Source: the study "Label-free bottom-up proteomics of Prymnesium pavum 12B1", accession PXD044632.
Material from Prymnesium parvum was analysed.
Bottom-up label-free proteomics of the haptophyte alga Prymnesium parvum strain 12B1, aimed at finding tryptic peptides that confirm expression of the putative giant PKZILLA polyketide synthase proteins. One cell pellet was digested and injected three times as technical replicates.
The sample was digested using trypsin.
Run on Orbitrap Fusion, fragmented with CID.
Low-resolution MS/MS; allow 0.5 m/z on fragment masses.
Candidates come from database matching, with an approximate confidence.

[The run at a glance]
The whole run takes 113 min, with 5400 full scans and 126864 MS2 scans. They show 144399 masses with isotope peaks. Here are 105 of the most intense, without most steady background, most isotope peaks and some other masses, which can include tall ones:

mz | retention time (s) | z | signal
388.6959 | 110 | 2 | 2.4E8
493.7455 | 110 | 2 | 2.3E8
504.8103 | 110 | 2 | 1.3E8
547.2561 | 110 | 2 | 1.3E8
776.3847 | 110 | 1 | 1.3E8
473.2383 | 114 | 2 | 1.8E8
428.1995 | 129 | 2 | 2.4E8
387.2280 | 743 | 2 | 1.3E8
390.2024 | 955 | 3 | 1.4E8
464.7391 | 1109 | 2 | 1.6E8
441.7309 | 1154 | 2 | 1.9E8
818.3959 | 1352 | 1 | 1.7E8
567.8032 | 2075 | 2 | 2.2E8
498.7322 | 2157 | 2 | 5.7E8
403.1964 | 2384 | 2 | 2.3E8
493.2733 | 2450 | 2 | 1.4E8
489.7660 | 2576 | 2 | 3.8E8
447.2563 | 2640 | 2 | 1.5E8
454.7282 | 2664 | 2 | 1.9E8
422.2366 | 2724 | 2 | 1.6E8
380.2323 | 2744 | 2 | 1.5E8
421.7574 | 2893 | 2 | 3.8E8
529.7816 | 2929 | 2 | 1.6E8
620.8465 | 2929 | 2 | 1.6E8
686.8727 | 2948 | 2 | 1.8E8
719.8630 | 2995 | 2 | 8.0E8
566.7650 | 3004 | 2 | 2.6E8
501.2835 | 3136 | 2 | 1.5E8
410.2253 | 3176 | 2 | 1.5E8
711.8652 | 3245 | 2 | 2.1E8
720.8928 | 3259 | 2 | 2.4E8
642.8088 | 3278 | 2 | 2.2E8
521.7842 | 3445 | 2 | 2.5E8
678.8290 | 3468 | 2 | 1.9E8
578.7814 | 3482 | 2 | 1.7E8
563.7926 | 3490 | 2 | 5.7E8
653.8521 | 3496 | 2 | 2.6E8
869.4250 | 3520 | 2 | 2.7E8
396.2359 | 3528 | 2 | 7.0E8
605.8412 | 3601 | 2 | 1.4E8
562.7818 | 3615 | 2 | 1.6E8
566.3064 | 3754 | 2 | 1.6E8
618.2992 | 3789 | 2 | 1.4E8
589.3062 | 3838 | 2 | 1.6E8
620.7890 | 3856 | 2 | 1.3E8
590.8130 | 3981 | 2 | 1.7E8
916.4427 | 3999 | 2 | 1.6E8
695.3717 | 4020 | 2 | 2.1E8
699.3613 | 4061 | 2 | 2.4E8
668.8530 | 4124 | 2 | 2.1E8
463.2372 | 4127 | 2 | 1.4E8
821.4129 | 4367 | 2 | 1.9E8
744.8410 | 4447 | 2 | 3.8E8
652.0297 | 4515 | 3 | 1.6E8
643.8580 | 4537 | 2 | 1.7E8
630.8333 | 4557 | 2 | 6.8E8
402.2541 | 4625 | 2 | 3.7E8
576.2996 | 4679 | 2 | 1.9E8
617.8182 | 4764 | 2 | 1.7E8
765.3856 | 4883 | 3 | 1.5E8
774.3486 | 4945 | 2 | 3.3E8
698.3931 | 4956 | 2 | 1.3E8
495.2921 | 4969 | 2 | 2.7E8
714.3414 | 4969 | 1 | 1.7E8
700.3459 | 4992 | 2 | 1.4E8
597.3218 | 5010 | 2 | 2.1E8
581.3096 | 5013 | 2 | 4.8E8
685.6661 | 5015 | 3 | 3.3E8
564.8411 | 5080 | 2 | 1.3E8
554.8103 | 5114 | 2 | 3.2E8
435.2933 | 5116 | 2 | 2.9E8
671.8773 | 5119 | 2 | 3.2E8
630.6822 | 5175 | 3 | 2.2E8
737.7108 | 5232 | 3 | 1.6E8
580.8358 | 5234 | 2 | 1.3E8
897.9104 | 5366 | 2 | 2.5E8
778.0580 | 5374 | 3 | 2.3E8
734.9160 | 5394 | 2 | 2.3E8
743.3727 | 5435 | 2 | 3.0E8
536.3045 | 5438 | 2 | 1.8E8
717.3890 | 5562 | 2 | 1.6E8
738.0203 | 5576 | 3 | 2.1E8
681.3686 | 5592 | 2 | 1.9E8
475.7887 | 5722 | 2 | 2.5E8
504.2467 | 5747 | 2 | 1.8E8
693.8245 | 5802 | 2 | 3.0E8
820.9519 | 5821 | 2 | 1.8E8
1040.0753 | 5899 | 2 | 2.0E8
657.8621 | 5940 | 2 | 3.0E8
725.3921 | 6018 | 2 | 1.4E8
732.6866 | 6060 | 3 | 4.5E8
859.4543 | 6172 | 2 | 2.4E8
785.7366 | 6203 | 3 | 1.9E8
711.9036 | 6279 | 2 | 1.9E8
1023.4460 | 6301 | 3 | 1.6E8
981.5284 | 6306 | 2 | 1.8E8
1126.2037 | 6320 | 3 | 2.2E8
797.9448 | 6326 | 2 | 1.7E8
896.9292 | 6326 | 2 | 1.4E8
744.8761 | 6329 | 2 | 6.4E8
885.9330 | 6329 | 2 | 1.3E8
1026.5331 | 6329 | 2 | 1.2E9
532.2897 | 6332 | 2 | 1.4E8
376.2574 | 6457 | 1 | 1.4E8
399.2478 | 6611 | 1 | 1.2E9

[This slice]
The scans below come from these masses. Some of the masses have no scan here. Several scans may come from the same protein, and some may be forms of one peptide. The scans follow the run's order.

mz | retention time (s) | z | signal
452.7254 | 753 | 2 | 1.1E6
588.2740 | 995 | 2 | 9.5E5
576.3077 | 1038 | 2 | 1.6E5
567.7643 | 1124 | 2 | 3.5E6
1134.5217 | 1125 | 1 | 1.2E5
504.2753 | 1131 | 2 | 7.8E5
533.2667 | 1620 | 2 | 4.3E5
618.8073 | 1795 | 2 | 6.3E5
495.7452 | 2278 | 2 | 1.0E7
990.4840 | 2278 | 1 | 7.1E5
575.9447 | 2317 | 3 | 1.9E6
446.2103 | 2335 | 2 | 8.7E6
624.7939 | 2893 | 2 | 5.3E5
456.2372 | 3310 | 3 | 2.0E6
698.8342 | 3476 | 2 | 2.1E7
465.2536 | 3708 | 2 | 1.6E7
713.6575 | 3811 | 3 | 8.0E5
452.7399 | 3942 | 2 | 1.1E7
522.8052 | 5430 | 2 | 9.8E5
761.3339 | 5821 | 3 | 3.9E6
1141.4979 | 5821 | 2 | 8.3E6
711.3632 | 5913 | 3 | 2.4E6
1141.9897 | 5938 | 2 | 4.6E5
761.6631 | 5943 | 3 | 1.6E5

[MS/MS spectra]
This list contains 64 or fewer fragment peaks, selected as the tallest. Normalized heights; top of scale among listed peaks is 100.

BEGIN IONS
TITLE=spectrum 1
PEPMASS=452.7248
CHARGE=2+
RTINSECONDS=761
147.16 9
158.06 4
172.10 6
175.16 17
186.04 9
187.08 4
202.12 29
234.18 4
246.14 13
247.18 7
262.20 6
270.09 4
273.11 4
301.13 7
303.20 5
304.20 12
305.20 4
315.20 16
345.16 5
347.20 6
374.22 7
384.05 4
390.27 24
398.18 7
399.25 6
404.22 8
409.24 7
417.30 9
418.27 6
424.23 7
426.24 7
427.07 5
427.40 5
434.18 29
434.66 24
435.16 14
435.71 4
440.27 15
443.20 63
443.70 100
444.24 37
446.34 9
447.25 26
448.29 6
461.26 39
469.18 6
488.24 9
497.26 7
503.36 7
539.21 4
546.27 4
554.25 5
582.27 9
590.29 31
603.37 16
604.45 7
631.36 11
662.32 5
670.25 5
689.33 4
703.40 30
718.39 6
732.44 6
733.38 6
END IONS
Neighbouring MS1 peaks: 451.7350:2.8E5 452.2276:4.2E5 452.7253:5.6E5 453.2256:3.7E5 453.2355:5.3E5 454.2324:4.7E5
Match: SNLESQAR, 99%
From: Intraflagellar transport protein 74 homolog (AB1Y20_008340, A0AB34IUB6)
Fragment ions: 175.16 -> y1 | 202.12 -> b2 | 246.14 -> y2 | 315.20 -> b3 | 374.22 -> y3 | 426.24 -> b4-H2O | 443.70 -> prec-H2O++ | 461.26 -> y4 | 590.29 -> y5 | 631.36 -> a6 | 703.40 -> y6

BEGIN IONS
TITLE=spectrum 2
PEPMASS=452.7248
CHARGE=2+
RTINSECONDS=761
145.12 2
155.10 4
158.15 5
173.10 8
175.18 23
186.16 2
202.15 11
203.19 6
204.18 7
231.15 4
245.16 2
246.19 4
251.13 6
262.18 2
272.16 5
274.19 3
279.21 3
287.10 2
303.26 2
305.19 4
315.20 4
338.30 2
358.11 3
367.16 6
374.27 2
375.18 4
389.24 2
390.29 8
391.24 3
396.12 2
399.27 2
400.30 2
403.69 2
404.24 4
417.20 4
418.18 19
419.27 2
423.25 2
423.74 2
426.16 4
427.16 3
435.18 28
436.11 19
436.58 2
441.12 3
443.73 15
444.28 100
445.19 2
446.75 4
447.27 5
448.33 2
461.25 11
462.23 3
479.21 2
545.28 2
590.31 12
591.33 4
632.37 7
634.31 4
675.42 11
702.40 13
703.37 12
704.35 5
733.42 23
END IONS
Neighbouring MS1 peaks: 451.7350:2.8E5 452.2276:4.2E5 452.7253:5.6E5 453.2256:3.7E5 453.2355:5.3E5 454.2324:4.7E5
The same precursor as scan 1 and at about the same time. Shared peaks include that scan's b2, b3, y1, y2, y3, y4, y5 and y6.
Match: SNLESQAR, 99%
From: Intraflagellar transport protein 74 homolog (AB1Y20_008340, A0AB34IUB6)
Fragment ions: 158.15 -> y1-NH3 | 175.18 -> y1 | 202.15 -> b2 | 246.19 -> y2 | 287.10 -> a3 | 315.20 -> b3 | 374.27 -> y3 | 426.16 -> b4-H2O | 443.73 -> prec-H2O++ | 461.25 -> y4 | 462.23 -> y4 isotope | 590.31 -> y5 | 591.33 -> y5 isotope | 702.40 -> a7 | 703.37 -> y6 | 704.35 -> y6 isotope

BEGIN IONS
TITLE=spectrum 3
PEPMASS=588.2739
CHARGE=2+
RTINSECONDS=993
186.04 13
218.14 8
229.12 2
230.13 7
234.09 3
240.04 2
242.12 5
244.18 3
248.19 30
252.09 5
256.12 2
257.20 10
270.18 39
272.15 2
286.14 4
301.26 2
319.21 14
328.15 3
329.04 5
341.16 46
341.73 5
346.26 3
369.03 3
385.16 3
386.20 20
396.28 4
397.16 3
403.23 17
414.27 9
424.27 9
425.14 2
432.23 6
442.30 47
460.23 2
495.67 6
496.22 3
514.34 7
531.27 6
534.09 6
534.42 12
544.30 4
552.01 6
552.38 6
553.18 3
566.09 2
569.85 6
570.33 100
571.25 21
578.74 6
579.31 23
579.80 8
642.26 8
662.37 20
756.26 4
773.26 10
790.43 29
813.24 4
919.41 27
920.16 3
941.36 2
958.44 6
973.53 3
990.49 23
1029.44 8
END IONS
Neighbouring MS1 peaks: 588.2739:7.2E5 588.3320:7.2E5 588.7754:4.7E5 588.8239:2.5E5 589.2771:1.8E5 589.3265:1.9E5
Match: NAAEQQMGQAK, 99%
From: Intraflagellar transport protein 74 homolog (AB1Y20_008340, A0AB34IUB6)
Fragment ions: 186.04 -> b2 | 218.14 -> y2 | 229.12 -> a3 | 240.04 -> b3-NH3 | 257.20 -> b3 | 328.15 -> y3-H2O | 346.26 -> y3 | 385.16 -> y4-H2O | 386.20 -> b4 | 403.23 -> y4 | 460.23 -> y8++ | 496.22 -> b5-H2O | 514.34 -> b5 | 531.27 -> y10++ | 534.42 -> y5 | 579.31 -> prec-H2O++ | 642.26 -> b6 | 662.37 -> y6 | 756.26 -> b7-NH3 | 773.26 -> b7 | 790.43 -> y7 | 813.24 -> b8-NH3 | 919.41 -> y8 | 941.36 -> b9-NH3 | 958.44 -> b9 | 973.53 -> y9-NH3 | 990.49 -> y9 | 1029.44 -> b10

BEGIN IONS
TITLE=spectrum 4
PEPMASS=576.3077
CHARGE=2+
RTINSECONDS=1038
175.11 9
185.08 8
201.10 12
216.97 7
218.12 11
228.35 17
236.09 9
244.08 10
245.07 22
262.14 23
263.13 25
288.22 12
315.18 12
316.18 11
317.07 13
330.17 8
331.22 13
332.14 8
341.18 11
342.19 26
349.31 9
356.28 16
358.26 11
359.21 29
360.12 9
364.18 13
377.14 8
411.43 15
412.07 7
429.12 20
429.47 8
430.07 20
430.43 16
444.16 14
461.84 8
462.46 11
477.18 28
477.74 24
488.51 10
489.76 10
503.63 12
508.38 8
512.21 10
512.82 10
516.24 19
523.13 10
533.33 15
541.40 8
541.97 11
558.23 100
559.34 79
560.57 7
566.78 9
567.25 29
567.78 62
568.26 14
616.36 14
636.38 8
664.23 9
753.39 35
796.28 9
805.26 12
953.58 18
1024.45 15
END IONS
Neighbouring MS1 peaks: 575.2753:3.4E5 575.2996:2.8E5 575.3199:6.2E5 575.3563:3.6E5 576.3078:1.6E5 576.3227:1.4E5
Match: VVAEHQEAIR, 95%
From: Intraflagellar transport protein 74 homolog (AB1Y20_008340, A0AB34IUB6)
Fragment ions: 175.11 -> y1 | 288.22 -> y2 | 341.18 -> y3-H2O | 342.19 -> y3-NH3 | 359.21 -> y3 | 360.12 -> y3 isotope | 377.14 -> y6++ | 508.38 -> a5 | 567.78 -> prec-H2O++ | 616.36 -> y5 | 636.38 -> a6 | 664.23 -> b6 | 753.39 -> y6 | 953.58 -> y8

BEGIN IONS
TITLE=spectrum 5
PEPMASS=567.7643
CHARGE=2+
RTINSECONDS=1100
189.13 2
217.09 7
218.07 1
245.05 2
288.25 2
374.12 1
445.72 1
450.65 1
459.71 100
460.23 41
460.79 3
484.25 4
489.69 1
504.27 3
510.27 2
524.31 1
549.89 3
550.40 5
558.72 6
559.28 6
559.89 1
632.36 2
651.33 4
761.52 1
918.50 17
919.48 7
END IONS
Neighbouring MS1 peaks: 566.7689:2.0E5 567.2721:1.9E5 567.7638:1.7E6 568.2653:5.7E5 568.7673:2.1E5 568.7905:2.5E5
Match: SEPGLSNSSEK, 90%
From: Uncharacterized protein (AB1Y20_010296, A0AB34K3Z3)
Fragment ions: 189.13 -> a2 | 217.09 -> b2 | 459.71 -> y9++ | 484.25 -> b5 | 558.72 -> prec-H2O++ | 651.33 -> y6 | 918.50 -> y9 | 919.48 -> y9 isotope

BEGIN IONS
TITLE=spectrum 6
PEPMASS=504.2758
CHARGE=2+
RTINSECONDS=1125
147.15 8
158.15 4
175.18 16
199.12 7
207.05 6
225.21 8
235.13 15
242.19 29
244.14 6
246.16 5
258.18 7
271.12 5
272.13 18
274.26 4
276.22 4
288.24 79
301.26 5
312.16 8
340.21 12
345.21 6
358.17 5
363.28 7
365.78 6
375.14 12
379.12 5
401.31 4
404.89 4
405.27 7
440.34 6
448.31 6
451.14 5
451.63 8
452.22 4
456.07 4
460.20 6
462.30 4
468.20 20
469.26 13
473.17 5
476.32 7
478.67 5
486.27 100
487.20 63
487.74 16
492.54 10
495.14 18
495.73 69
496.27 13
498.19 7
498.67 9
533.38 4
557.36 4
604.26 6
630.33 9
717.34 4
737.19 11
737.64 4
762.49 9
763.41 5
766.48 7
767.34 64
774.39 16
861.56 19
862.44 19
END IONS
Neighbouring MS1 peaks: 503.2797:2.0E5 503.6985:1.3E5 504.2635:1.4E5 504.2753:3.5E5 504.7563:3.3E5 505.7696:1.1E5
Match: YVDREVVK, 30% or something else, 70%
From: Uncharacterized protein (AB1Y20_017672, A0AB34JL94), if the peptide is right
Fragment ions: 147.15 -> y1 | 235.13 -> a2 | 345.21 -> y3 | 495.73 -> prec-H2O++ | 630.33 -> y5 | 762.49 -> b6 | 763.41 -> b6 isotope | 861.56 -> b7

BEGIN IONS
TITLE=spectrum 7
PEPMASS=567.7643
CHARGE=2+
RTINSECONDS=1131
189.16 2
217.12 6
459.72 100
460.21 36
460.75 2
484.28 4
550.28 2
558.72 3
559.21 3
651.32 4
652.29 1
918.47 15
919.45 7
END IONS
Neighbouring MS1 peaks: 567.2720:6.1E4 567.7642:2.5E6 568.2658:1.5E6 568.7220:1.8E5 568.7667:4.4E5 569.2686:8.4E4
The same precursor as scan 5. The peaks in common include scan 5's b2, b5, y6, y9 and y9++.
Match: SEPGLSNSSEK, 60% or something else, 40%
From: Uncharacterized protein (AB1Y20_010296, A0AB34K3Z3), if the peptide is right
Fragment ions: 189.16 -> a2 | 217.12 -> b2 | 459.72 -> y9++ | 484.28 -> b5 | 558.72 -> prec-H2O++ | 651.32 -> y6 | 652.29 -> y6 isotope | 918.47 -> y9 | 919.45 -> y9 isotope

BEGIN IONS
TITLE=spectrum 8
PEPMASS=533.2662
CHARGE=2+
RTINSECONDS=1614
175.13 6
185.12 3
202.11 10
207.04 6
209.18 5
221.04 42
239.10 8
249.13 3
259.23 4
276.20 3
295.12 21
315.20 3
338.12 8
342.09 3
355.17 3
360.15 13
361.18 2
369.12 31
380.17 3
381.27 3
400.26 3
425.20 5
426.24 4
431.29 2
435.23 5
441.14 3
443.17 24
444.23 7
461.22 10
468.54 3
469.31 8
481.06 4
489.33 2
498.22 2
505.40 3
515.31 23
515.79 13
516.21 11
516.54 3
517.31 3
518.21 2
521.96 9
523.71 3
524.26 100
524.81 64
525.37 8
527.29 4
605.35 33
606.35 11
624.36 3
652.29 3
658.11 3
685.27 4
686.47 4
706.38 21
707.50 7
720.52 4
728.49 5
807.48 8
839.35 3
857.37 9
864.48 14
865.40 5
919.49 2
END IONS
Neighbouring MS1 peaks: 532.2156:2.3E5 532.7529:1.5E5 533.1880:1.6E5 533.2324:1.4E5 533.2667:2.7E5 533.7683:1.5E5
Match: NSGTTPAVYR, 99%
From: Uncharacterized protein (AB1Y20_017672, A0AB34JL94)
Fragment ions: 175.13 -> y1 | 185.12 -> b2-NH3 | 202.11 -> b2 | 259.23 -> b3 | 338.12 -> y2 | 342.09 -> b4-H2O | 360.15 -> b4 | 361.18 -> b4 isotope | 443.17 -> b5-H2O | 461.22 -> b5 | 524.26 -> prec-H2O++ | 605.35 -> y5 | 606.35 -> y5 isotope | 706.38 -> y6 | 707.50 -> y6 isotope | 728.49 -> b8 | 807.48 -> y7 | 864.48 -> y8 | 865.40 -> y8 isotope

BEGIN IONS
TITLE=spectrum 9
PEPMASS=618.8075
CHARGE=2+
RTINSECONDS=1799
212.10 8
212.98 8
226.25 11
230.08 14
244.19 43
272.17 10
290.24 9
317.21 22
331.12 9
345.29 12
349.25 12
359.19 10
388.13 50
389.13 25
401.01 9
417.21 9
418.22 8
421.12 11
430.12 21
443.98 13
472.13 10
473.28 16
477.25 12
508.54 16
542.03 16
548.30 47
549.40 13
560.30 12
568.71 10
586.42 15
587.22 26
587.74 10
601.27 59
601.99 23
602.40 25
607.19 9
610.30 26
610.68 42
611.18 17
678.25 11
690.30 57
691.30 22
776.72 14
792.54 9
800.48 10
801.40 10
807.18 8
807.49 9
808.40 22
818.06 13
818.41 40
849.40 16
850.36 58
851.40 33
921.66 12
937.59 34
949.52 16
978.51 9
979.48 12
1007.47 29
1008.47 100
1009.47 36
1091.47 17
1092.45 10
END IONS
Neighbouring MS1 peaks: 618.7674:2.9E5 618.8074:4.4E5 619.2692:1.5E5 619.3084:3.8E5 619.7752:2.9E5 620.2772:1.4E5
Match: TKAEEMSALEK, 90%
From: Obg-like ATPase 1 (AB1Y20_001491, A0AB34KC67)
Fragment ions: 212.10 -> b2-H2O | 230.08 -> b2 | 430.12 -> b4 | 610.68 -> prec-NH3++ | 678.25 -> y6 | 690.30 -> b6 | 691.30 -> b6 isotope | 807.49 -> y7 | 1007.47 -> y9

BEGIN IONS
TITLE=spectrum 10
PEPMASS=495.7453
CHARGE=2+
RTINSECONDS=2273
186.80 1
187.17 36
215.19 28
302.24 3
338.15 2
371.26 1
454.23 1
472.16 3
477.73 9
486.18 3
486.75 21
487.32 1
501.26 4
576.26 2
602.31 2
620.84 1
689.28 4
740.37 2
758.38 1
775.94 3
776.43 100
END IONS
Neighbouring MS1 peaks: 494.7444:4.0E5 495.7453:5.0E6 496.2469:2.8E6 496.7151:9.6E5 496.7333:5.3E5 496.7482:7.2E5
Match: TISSTYYR, 99%
From: Uncharacterized protein (AB1Y20_010296, A0AB34K3Z3)
Fragment ions: 187.17 -> a2 | 215.19 -> b2 | 302.24 -> b3 | 338.15 -> y2 | 472.16 -> b5-H2O | 486.75 -> prec-H2O++ | 501.26 -> y3 | 602.31 -> y4 | 689.28 -> y5 | 758.38 -> y6-H2O | 776.43 -> y6

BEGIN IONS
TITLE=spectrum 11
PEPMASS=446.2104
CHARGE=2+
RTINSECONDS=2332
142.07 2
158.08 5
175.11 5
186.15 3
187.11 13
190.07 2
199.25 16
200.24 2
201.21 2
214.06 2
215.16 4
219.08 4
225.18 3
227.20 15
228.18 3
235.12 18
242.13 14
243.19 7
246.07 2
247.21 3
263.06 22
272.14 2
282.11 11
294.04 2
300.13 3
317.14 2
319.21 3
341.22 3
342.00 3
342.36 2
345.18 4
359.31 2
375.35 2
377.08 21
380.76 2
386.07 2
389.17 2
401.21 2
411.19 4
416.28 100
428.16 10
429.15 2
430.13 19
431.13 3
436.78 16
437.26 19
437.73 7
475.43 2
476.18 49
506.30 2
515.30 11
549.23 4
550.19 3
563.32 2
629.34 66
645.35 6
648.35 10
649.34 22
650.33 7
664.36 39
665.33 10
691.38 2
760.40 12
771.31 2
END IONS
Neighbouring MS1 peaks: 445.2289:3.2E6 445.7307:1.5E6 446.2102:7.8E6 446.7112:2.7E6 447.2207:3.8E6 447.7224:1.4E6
Match: MMNVPGSR, 99%
From: Uncharacterized protein (AB1Y20_010296, A0AB34K3Z3)
Fragment ions: 158.08 -> y1-NH3 | 175.11 -> y1 | 235.12 -> a2 | 263.06 -> b2 | 319.21 -> y3 | 377.08 -> b3 | 380.76 -> y7++ | 416.28 -> y4 | 437.26 -> prec-H2O++ | 476.18 -> b4 | 515.30 -> y5 | 629.34 -> y6 | 760.40 -> y7

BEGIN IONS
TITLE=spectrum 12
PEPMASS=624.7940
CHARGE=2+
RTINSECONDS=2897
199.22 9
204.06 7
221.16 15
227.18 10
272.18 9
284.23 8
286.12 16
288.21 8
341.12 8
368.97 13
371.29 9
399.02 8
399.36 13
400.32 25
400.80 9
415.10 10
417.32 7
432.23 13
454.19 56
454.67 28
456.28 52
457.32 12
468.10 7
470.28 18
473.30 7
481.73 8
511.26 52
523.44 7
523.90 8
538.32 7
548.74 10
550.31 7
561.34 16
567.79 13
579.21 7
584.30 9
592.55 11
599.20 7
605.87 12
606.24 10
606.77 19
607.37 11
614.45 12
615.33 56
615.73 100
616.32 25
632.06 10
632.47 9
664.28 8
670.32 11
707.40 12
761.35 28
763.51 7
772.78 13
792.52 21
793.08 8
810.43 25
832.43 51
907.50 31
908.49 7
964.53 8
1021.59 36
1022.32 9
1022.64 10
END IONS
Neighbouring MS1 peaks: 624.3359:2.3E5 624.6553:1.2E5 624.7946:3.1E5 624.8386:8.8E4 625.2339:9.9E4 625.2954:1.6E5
Match: MATIAEAEEQR, 99%
From: EF-hand domain-containing protein (AB1Y20_012464, A0AB34IIX9)
Fragment ions: 286.12 -> b3-H2O or y2-NH3 | 399.36 -> b4-H2O | 417.32 -> b4 | 432.23 -> y3 | 470.28 -> b5-H2O | 473.30 -> y8++ | 523.90 -> y9++ | 550.31 -> y10-H2O++ | 561.34 -> y4 | 599.20 -> b6-H2O | 615.73 -> prec-H2O++ | 632.47 -> y5 | 670.32 -> b7-H2O | 761.35 -> y6 | 832.43 -> y7

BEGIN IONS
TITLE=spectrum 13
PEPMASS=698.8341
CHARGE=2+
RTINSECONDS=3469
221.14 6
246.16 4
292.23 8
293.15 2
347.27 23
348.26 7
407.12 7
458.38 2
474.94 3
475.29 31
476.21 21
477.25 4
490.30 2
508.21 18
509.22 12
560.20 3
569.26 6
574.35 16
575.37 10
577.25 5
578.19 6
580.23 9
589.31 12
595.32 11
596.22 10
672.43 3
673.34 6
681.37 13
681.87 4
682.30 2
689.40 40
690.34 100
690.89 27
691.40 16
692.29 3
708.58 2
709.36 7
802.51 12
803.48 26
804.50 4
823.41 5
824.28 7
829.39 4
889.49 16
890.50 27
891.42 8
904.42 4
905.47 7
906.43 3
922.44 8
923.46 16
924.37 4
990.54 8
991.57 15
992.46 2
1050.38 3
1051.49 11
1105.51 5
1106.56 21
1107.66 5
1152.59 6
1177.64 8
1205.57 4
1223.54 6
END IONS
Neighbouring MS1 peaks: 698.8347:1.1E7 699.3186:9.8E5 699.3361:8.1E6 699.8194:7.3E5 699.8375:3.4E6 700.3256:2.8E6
Match: GYADTSLDVQTAR, 99%
From: Glutathione transferase (AB1Y20_021282, A0AB34JIA6)
Fragment ions: 221.14 -> b2 | 246.16 -> y2 | 292.23 -> b3 | 347.27 -> y3 | 407.12 -> b4 | 475.29 -> y4 | 490.30 -> b5-H2O | 508.21 -> b5 | 574.35 -> y5 | 577.25 -> b6-H2O | 595.32 -> b6 | 672.43 -> y6-NH3 | 689.40 -> y6 | 802.51 -> y7 | 823.41 -> b8 | 889.49 -> y8 | 904.42 -> b9-H2O | 922.44 -> b9 | 990.54 -> y9 | 1050.38 -> b10 | 1105.51 -> y10 | 1205.57 -> b12-NH3

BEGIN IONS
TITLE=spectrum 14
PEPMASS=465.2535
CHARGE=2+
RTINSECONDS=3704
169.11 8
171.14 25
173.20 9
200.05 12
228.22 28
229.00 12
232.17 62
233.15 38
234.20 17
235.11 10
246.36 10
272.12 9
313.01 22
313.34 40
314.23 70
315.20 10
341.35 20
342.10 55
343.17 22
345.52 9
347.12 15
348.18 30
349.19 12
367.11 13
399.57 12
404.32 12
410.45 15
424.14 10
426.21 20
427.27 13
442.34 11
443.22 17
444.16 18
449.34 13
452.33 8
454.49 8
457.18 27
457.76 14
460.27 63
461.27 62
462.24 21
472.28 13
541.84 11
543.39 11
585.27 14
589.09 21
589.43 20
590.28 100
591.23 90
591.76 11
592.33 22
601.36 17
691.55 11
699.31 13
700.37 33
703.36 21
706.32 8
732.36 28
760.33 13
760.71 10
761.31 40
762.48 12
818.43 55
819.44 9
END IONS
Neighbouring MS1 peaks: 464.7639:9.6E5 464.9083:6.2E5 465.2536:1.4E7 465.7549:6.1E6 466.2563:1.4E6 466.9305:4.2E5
Match: unidentified

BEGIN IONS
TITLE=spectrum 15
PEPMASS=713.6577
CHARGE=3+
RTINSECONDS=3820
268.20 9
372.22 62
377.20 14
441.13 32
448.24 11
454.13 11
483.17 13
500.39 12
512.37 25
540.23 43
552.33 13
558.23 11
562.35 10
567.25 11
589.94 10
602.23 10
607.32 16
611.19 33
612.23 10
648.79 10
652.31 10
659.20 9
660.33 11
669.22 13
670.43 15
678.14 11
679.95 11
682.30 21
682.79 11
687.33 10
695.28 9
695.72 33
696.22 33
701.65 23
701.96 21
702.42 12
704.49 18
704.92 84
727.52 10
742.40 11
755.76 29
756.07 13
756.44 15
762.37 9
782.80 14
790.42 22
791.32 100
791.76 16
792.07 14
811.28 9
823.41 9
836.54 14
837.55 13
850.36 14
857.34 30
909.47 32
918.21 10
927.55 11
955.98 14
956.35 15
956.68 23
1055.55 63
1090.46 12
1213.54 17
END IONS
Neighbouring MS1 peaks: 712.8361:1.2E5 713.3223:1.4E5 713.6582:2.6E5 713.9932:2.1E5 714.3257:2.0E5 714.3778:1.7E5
Match: EVDDVAAEAHALQNNNASDR, 90%
From: Intraflagellar transport protein 74 homolog (AB1Y20_008340, A0AB34IUB6)
Fragment ions: 377.20 -> y3 | 441.13 -> b4-H2O | 448.24 -> y4 | 540.23 -> b5-H2O | 558.23 -> b5 | 562.35 -> y5 | 611.19 -> b12++ or b6-H2O | 682.30 -> b7-H2O | 755.76 -> y14++ | 790.42 -> y7 | 791.32 -> y15++ | 811.28 -> b8-H2O | 918.21 -> y8 | 956.35 -> y18++

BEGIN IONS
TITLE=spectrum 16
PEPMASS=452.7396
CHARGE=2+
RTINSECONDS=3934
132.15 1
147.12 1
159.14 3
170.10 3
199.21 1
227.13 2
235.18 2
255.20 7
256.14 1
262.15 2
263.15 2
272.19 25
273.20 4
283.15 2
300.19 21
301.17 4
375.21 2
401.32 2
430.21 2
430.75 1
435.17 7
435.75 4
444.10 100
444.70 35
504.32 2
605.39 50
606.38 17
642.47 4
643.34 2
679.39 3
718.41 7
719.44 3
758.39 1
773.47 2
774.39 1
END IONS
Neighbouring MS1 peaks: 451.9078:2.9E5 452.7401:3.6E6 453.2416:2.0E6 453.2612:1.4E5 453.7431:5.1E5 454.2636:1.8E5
Match: WLTEIDK, 99%
From: Uncharacterized protein (AB1Y20_010296, A0AB34K3Z3)
Fragment ions: 147.12 -> y1 | 262.15 -> y2 | 272.19 -> a2 | 283.15 -> b2-NH3 | 300.19 -> b2 | 375.21 -> y3 | 444.10 -> prec-H2O++ | 444.70 -> prec-NH3++ | 504.32 -> y4 | 605.39 -> y5 | 606.38 -> y5 isotope | 718.41 -> y6 | 719.44 -> y6 isotope | 758.39 -> b6

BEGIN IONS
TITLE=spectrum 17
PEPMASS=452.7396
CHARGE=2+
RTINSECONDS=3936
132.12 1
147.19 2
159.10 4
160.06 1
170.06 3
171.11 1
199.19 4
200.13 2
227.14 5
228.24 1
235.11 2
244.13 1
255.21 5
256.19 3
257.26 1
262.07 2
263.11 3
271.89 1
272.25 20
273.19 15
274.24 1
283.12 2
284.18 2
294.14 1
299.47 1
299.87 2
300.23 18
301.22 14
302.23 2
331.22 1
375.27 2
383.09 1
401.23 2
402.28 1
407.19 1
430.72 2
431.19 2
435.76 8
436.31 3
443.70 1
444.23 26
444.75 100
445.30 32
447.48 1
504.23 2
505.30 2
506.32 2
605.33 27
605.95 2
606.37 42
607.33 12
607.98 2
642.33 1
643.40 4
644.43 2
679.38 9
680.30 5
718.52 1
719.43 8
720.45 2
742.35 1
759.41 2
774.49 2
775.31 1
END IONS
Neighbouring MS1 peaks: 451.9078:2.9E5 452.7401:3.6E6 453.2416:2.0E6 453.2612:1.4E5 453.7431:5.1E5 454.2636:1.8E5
The same precursor as scan 16 and at about the same time. The peaks in common include that scan's b2, y2, y3 and y5.
Match: WLTEIDK, 99%
From: Uncharacterized protein (AB1Y20_010296, A0AB34K3Z3)
Fragment ions: 262.07 -> y2 | 272.25 -> a2 | 300.23 -> b2 | 375.27 -> y3 | 401.23 -> b3 | 605.33 -> y5 | 643.40 -> b5

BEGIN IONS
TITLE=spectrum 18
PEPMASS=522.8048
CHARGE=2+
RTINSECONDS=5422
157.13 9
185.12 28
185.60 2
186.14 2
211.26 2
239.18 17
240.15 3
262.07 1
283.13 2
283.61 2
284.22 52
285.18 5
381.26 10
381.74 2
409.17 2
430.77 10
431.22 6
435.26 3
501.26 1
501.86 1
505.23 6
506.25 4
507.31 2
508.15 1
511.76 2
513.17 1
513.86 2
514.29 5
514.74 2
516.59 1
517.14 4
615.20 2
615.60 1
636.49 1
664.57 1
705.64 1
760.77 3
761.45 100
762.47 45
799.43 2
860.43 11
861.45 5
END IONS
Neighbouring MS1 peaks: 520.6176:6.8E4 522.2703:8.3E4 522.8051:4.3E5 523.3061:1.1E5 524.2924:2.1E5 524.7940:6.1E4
Match: ALVPAALFDK, 98%
From: DUF985 domain-containing protein (AB1Y20_017608, A0AB34JN49)
Fragment ions: 157.13 -> a2 | 185.12 -> b2 | 284.22 -> b3 | 381.26 -> b4 | 409.17 -> y3 | 430.77 -> y8++ | 435.26 -> b5-NH3 | 513.86 -> prec-H2O++ | 761.45 -> y7 | 762.47 -> y7 isotope | 860.43 -> y8 | 861.45 -> y8 isotope

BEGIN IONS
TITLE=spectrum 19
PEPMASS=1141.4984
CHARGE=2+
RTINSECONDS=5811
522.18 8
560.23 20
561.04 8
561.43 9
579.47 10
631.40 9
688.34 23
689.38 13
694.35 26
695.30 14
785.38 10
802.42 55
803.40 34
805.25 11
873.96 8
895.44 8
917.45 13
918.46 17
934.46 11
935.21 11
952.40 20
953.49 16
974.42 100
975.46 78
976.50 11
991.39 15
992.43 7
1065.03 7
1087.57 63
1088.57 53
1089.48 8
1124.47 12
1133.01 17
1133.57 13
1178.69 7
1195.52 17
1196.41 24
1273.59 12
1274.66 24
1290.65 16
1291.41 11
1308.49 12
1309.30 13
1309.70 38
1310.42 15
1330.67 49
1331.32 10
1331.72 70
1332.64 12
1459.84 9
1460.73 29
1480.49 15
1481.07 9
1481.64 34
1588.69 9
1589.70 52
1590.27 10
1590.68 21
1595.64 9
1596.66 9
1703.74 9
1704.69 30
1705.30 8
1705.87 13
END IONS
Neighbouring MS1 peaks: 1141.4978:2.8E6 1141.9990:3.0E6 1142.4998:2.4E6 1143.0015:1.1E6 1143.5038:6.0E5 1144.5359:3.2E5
Match: GPFGGYDEEGWLGDNGAGEQVK, 99%
From: Chlorophyll a-b binding protein, chloroplastic (AB1Y20_013028, A0AB34IKD1)
Fragment ions: 560.23 -> y5 | 561.04 -> y5 isotope | 631.40 -> y6 | 688.34 -> y7 | 689.38 -> y7 isotope | 694.35 -> b7 | 695.30 -> b7 isotope | 785.38 -> y8-NH3 | 802.42 -> y8 | 803.40 -> y8 isotope | 805.25 -> b8-H2O | 917.45 -> y9 | 952.40 -> b9 | 974.42 -> y10 | 975.46 -> y10 isotope | 991.39 -> b10-H2O | 1087.57 -> y11 | 1088.57 -> y11 isotope | 1195.52 -> b11 | 1273.59 -> y12 | 1290.65 -> b12-H2O | 1308.49 -> b12 | 1330.67 -> y13 | 1459.84 -> y14 | 1480.49 -> b14 | 1588.69 -> y15 | 1703.74 -> y16 | 1704.69 -> b17-H2O

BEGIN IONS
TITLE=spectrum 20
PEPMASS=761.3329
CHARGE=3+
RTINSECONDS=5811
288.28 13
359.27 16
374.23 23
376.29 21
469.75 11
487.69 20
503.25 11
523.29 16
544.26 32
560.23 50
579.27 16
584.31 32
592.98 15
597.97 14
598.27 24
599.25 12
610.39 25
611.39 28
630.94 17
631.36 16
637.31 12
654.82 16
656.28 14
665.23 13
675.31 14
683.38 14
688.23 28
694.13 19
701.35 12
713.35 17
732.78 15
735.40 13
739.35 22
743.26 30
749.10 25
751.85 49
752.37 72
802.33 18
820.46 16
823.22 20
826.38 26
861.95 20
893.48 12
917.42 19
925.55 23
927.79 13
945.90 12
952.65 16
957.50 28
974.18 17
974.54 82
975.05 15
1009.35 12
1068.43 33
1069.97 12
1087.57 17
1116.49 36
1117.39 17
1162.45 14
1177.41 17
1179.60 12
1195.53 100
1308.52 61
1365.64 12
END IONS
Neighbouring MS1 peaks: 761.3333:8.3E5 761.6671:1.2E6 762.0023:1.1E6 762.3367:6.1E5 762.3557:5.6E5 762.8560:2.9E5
Same neutral mass as scan 19, in a different charge state and at about the same time. Shared peaks include scan 19's b12, y5, y6, y7, y8, y9, y10 and y11.
Match: GPFGGYDEEGWLGDNGAGEQVK, 99%
From: Chlorophyll a-b binding protein, chloroplastic (AB1Y20_013028, A0AB34IKD1)
Fragment ions: 359.27 -> b4 | 374.23 -> y3 | 487.69 -> y10++ | 503.25 -> y4 | 544.26 -> y11++ | 560.23 -> y5 | 579.27 -> b6 | 598.27 -> b11++ | 631.36 -> y6 | 637.31 -> y12++ | 654.82 -> b12++ | 683.38 -> b13++ | 688.23 -> y7 | 694.13 -> b7 | 802.33 -> y8 | 823.22 -> b8 | 826.38 -> b16++ | 861.95 -> b17++ | 917.42 -> y9 | 945.90 -> b19-H2O++ | 974.54 -> y10 | 1009.35 -> b10 | 1068.43 -> b21++ | 1087.57 -> y11 | 1177.41 -> b11-H2O | 1195.53 -> b11 | 1308.52 -> b12 | 1365.64 -> b13

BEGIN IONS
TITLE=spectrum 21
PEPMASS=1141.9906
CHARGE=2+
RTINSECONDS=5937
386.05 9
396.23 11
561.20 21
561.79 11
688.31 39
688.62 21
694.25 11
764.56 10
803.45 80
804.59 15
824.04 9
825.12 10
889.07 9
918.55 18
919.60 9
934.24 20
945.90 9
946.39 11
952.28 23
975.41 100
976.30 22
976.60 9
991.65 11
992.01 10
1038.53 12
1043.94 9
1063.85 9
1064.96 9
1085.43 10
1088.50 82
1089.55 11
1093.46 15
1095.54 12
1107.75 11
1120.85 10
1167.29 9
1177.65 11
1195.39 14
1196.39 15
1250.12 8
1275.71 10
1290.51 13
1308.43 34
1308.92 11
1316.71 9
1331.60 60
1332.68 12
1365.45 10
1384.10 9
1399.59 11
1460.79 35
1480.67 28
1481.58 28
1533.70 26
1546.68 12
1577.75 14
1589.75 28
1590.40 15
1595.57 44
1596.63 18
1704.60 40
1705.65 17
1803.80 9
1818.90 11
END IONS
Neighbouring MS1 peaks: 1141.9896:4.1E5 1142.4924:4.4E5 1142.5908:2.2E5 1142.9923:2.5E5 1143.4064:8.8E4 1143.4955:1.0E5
Against scan 19, this peptide measures about 0.98 Da heavier. Recurring here: that scan's b7, b9, b11, b12, b14 and y7.
Match: GPFGGYDEEGWLGDN(deam)GAGEQVK, 98%
From: Chlorophyll a-b binding protein, chloroplastic (AB1Y20_013028, A0AB34IKD1)
Fragment ions: 561.20 -> b6-H2O | 688.31 -> y7 | 694.25 -> b7 | 803.45 -> y8 | 804.59 -> y8 isotope | 918.55 -> y9 | 919.60 -> y9 isotope | 934.24 -> b9-H2O | 952.28 -> b9 | 975.41 -> y10 | 976.30 -> y10 isotope | 991.65 -> y19++ | 1064.96 -> y20++ | 1088.50 -> y11 | 1089.55 -> y11 isotope | 1195.39 -> b11 | 1290.51 -> b12-H2O | 1308.43 -> b12 | 1331.60 -> y13 | 1332.68 -> y13 isotope | 1365.45 -> b13 | 1460.79 -> y14 | 1480.67 -> b14 | 1481.58 -> b14 isotope | 1589.75 -> y15 | 1595.57 -> b15 | 1596.63 -> b15 isotope | 1704.60 -> y16

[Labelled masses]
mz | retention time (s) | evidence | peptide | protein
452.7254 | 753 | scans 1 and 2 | SNLESQAR | Intraflagellar transport protein 74 homolog (A0AB34IUB6)
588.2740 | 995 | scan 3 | NAAEQQMGQAK | Intraflagellar transport protein 74 homolog (A0AB34IUB6)
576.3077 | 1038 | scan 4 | VVAEHQEAIR | Intraflagellar transport protein 74 homolog (A0AB34IUB6)
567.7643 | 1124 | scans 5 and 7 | SEPGLSNSSEK | Uncharacterized protein (A0AB34K3Z3)
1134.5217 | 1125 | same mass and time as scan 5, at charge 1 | SEPGLSNSSEK | Uncharacterized protein (A0AB34K3Z3)
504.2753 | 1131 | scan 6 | YVDREVVK (only a guess) | Uncharacterized protein (A0AB34JL94), if the peptide is right
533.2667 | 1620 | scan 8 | NSGTTPAVYR | Uncharacterized protein (A0AB34JL94)
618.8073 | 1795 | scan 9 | TKAEEMSALEK | Obg-like ATPase 1 (A0AB34KC67)
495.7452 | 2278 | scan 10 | TISSTYYR | Uncharacterized protein (A0AB34K3Z3)
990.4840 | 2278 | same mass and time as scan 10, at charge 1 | TISSTYYR | Uncharacterized protein (A0AB34K3Z3)
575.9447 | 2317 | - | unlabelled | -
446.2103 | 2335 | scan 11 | MMNVPGSR | Uncharacterized protein (A0AB34K3Z3)
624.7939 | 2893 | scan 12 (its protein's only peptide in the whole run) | MATIAEAEEQR | EF-hand domain-containing protein (A0AB34IIX9) (rests on one peptide)
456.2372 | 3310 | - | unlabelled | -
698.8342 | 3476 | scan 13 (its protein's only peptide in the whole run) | GYADTSLDVQTAR | Glutathione transferase (A0AB34JIA6) (rests on one peptide)
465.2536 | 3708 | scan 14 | unlabelled | -
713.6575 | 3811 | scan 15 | EVDDVAAEAHALQNNNASDR | Intraflagellar transport protein 74 homolog (A0AB34IUB6)
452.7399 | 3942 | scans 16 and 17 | WLTEIDK | Uncharacterized protein (A0AB34K3Z3)
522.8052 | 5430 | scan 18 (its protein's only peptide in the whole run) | ALVPAALFDK | DUF985 domain-containing protein (A0AB34JN49) (rests on one peptide)
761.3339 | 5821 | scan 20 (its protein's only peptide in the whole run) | GPFGGYDEEGWLGDNGAGEQVK | Chlorophyll a-b binding protein, chloroplastic (A0AB34IKD1) (rests on one peptide)
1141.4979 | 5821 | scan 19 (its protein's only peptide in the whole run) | GPFGGYDEEGWLGDNGAGEQVK | Chlorophyll a-b binding protein, chloroplastic (A0AB34IKD1) (rests on one peptide)
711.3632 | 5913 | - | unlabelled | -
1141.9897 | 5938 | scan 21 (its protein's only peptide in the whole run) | GPFGGYDEEGWLGDN(deam)GAGEQVK | Chlorophyll a-b binding protein, chloroplastic (A0AB34IKD1) (rests on one peptide)
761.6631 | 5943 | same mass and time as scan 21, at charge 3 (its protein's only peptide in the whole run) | GPFGGYDEEGWLGDN(deam)GAGEQVK | Chlorophyll a-b binding protein, chloroplastic (A0AB34IKD1) (rests on one peptide)

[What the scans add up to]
- Scans 1, 2, 3, 4 and 15: 4 peptides of Intraflagellar transport protein 74 homolog (AB1Y20_008340, A0AB34IUB6). These scans cover residues 167-186, 197-204, 329-338 and 510-520 of its 609 residues.
- Scans 5, 10, 11, 16 and 17: 4 peptides of Uncharacterized protein (AB1Y20_010296, A0AB34K3Z3). These scans cover residues 84-91, 114-120 and 191-209 of its 213 residues. Scan 7 may belong here too.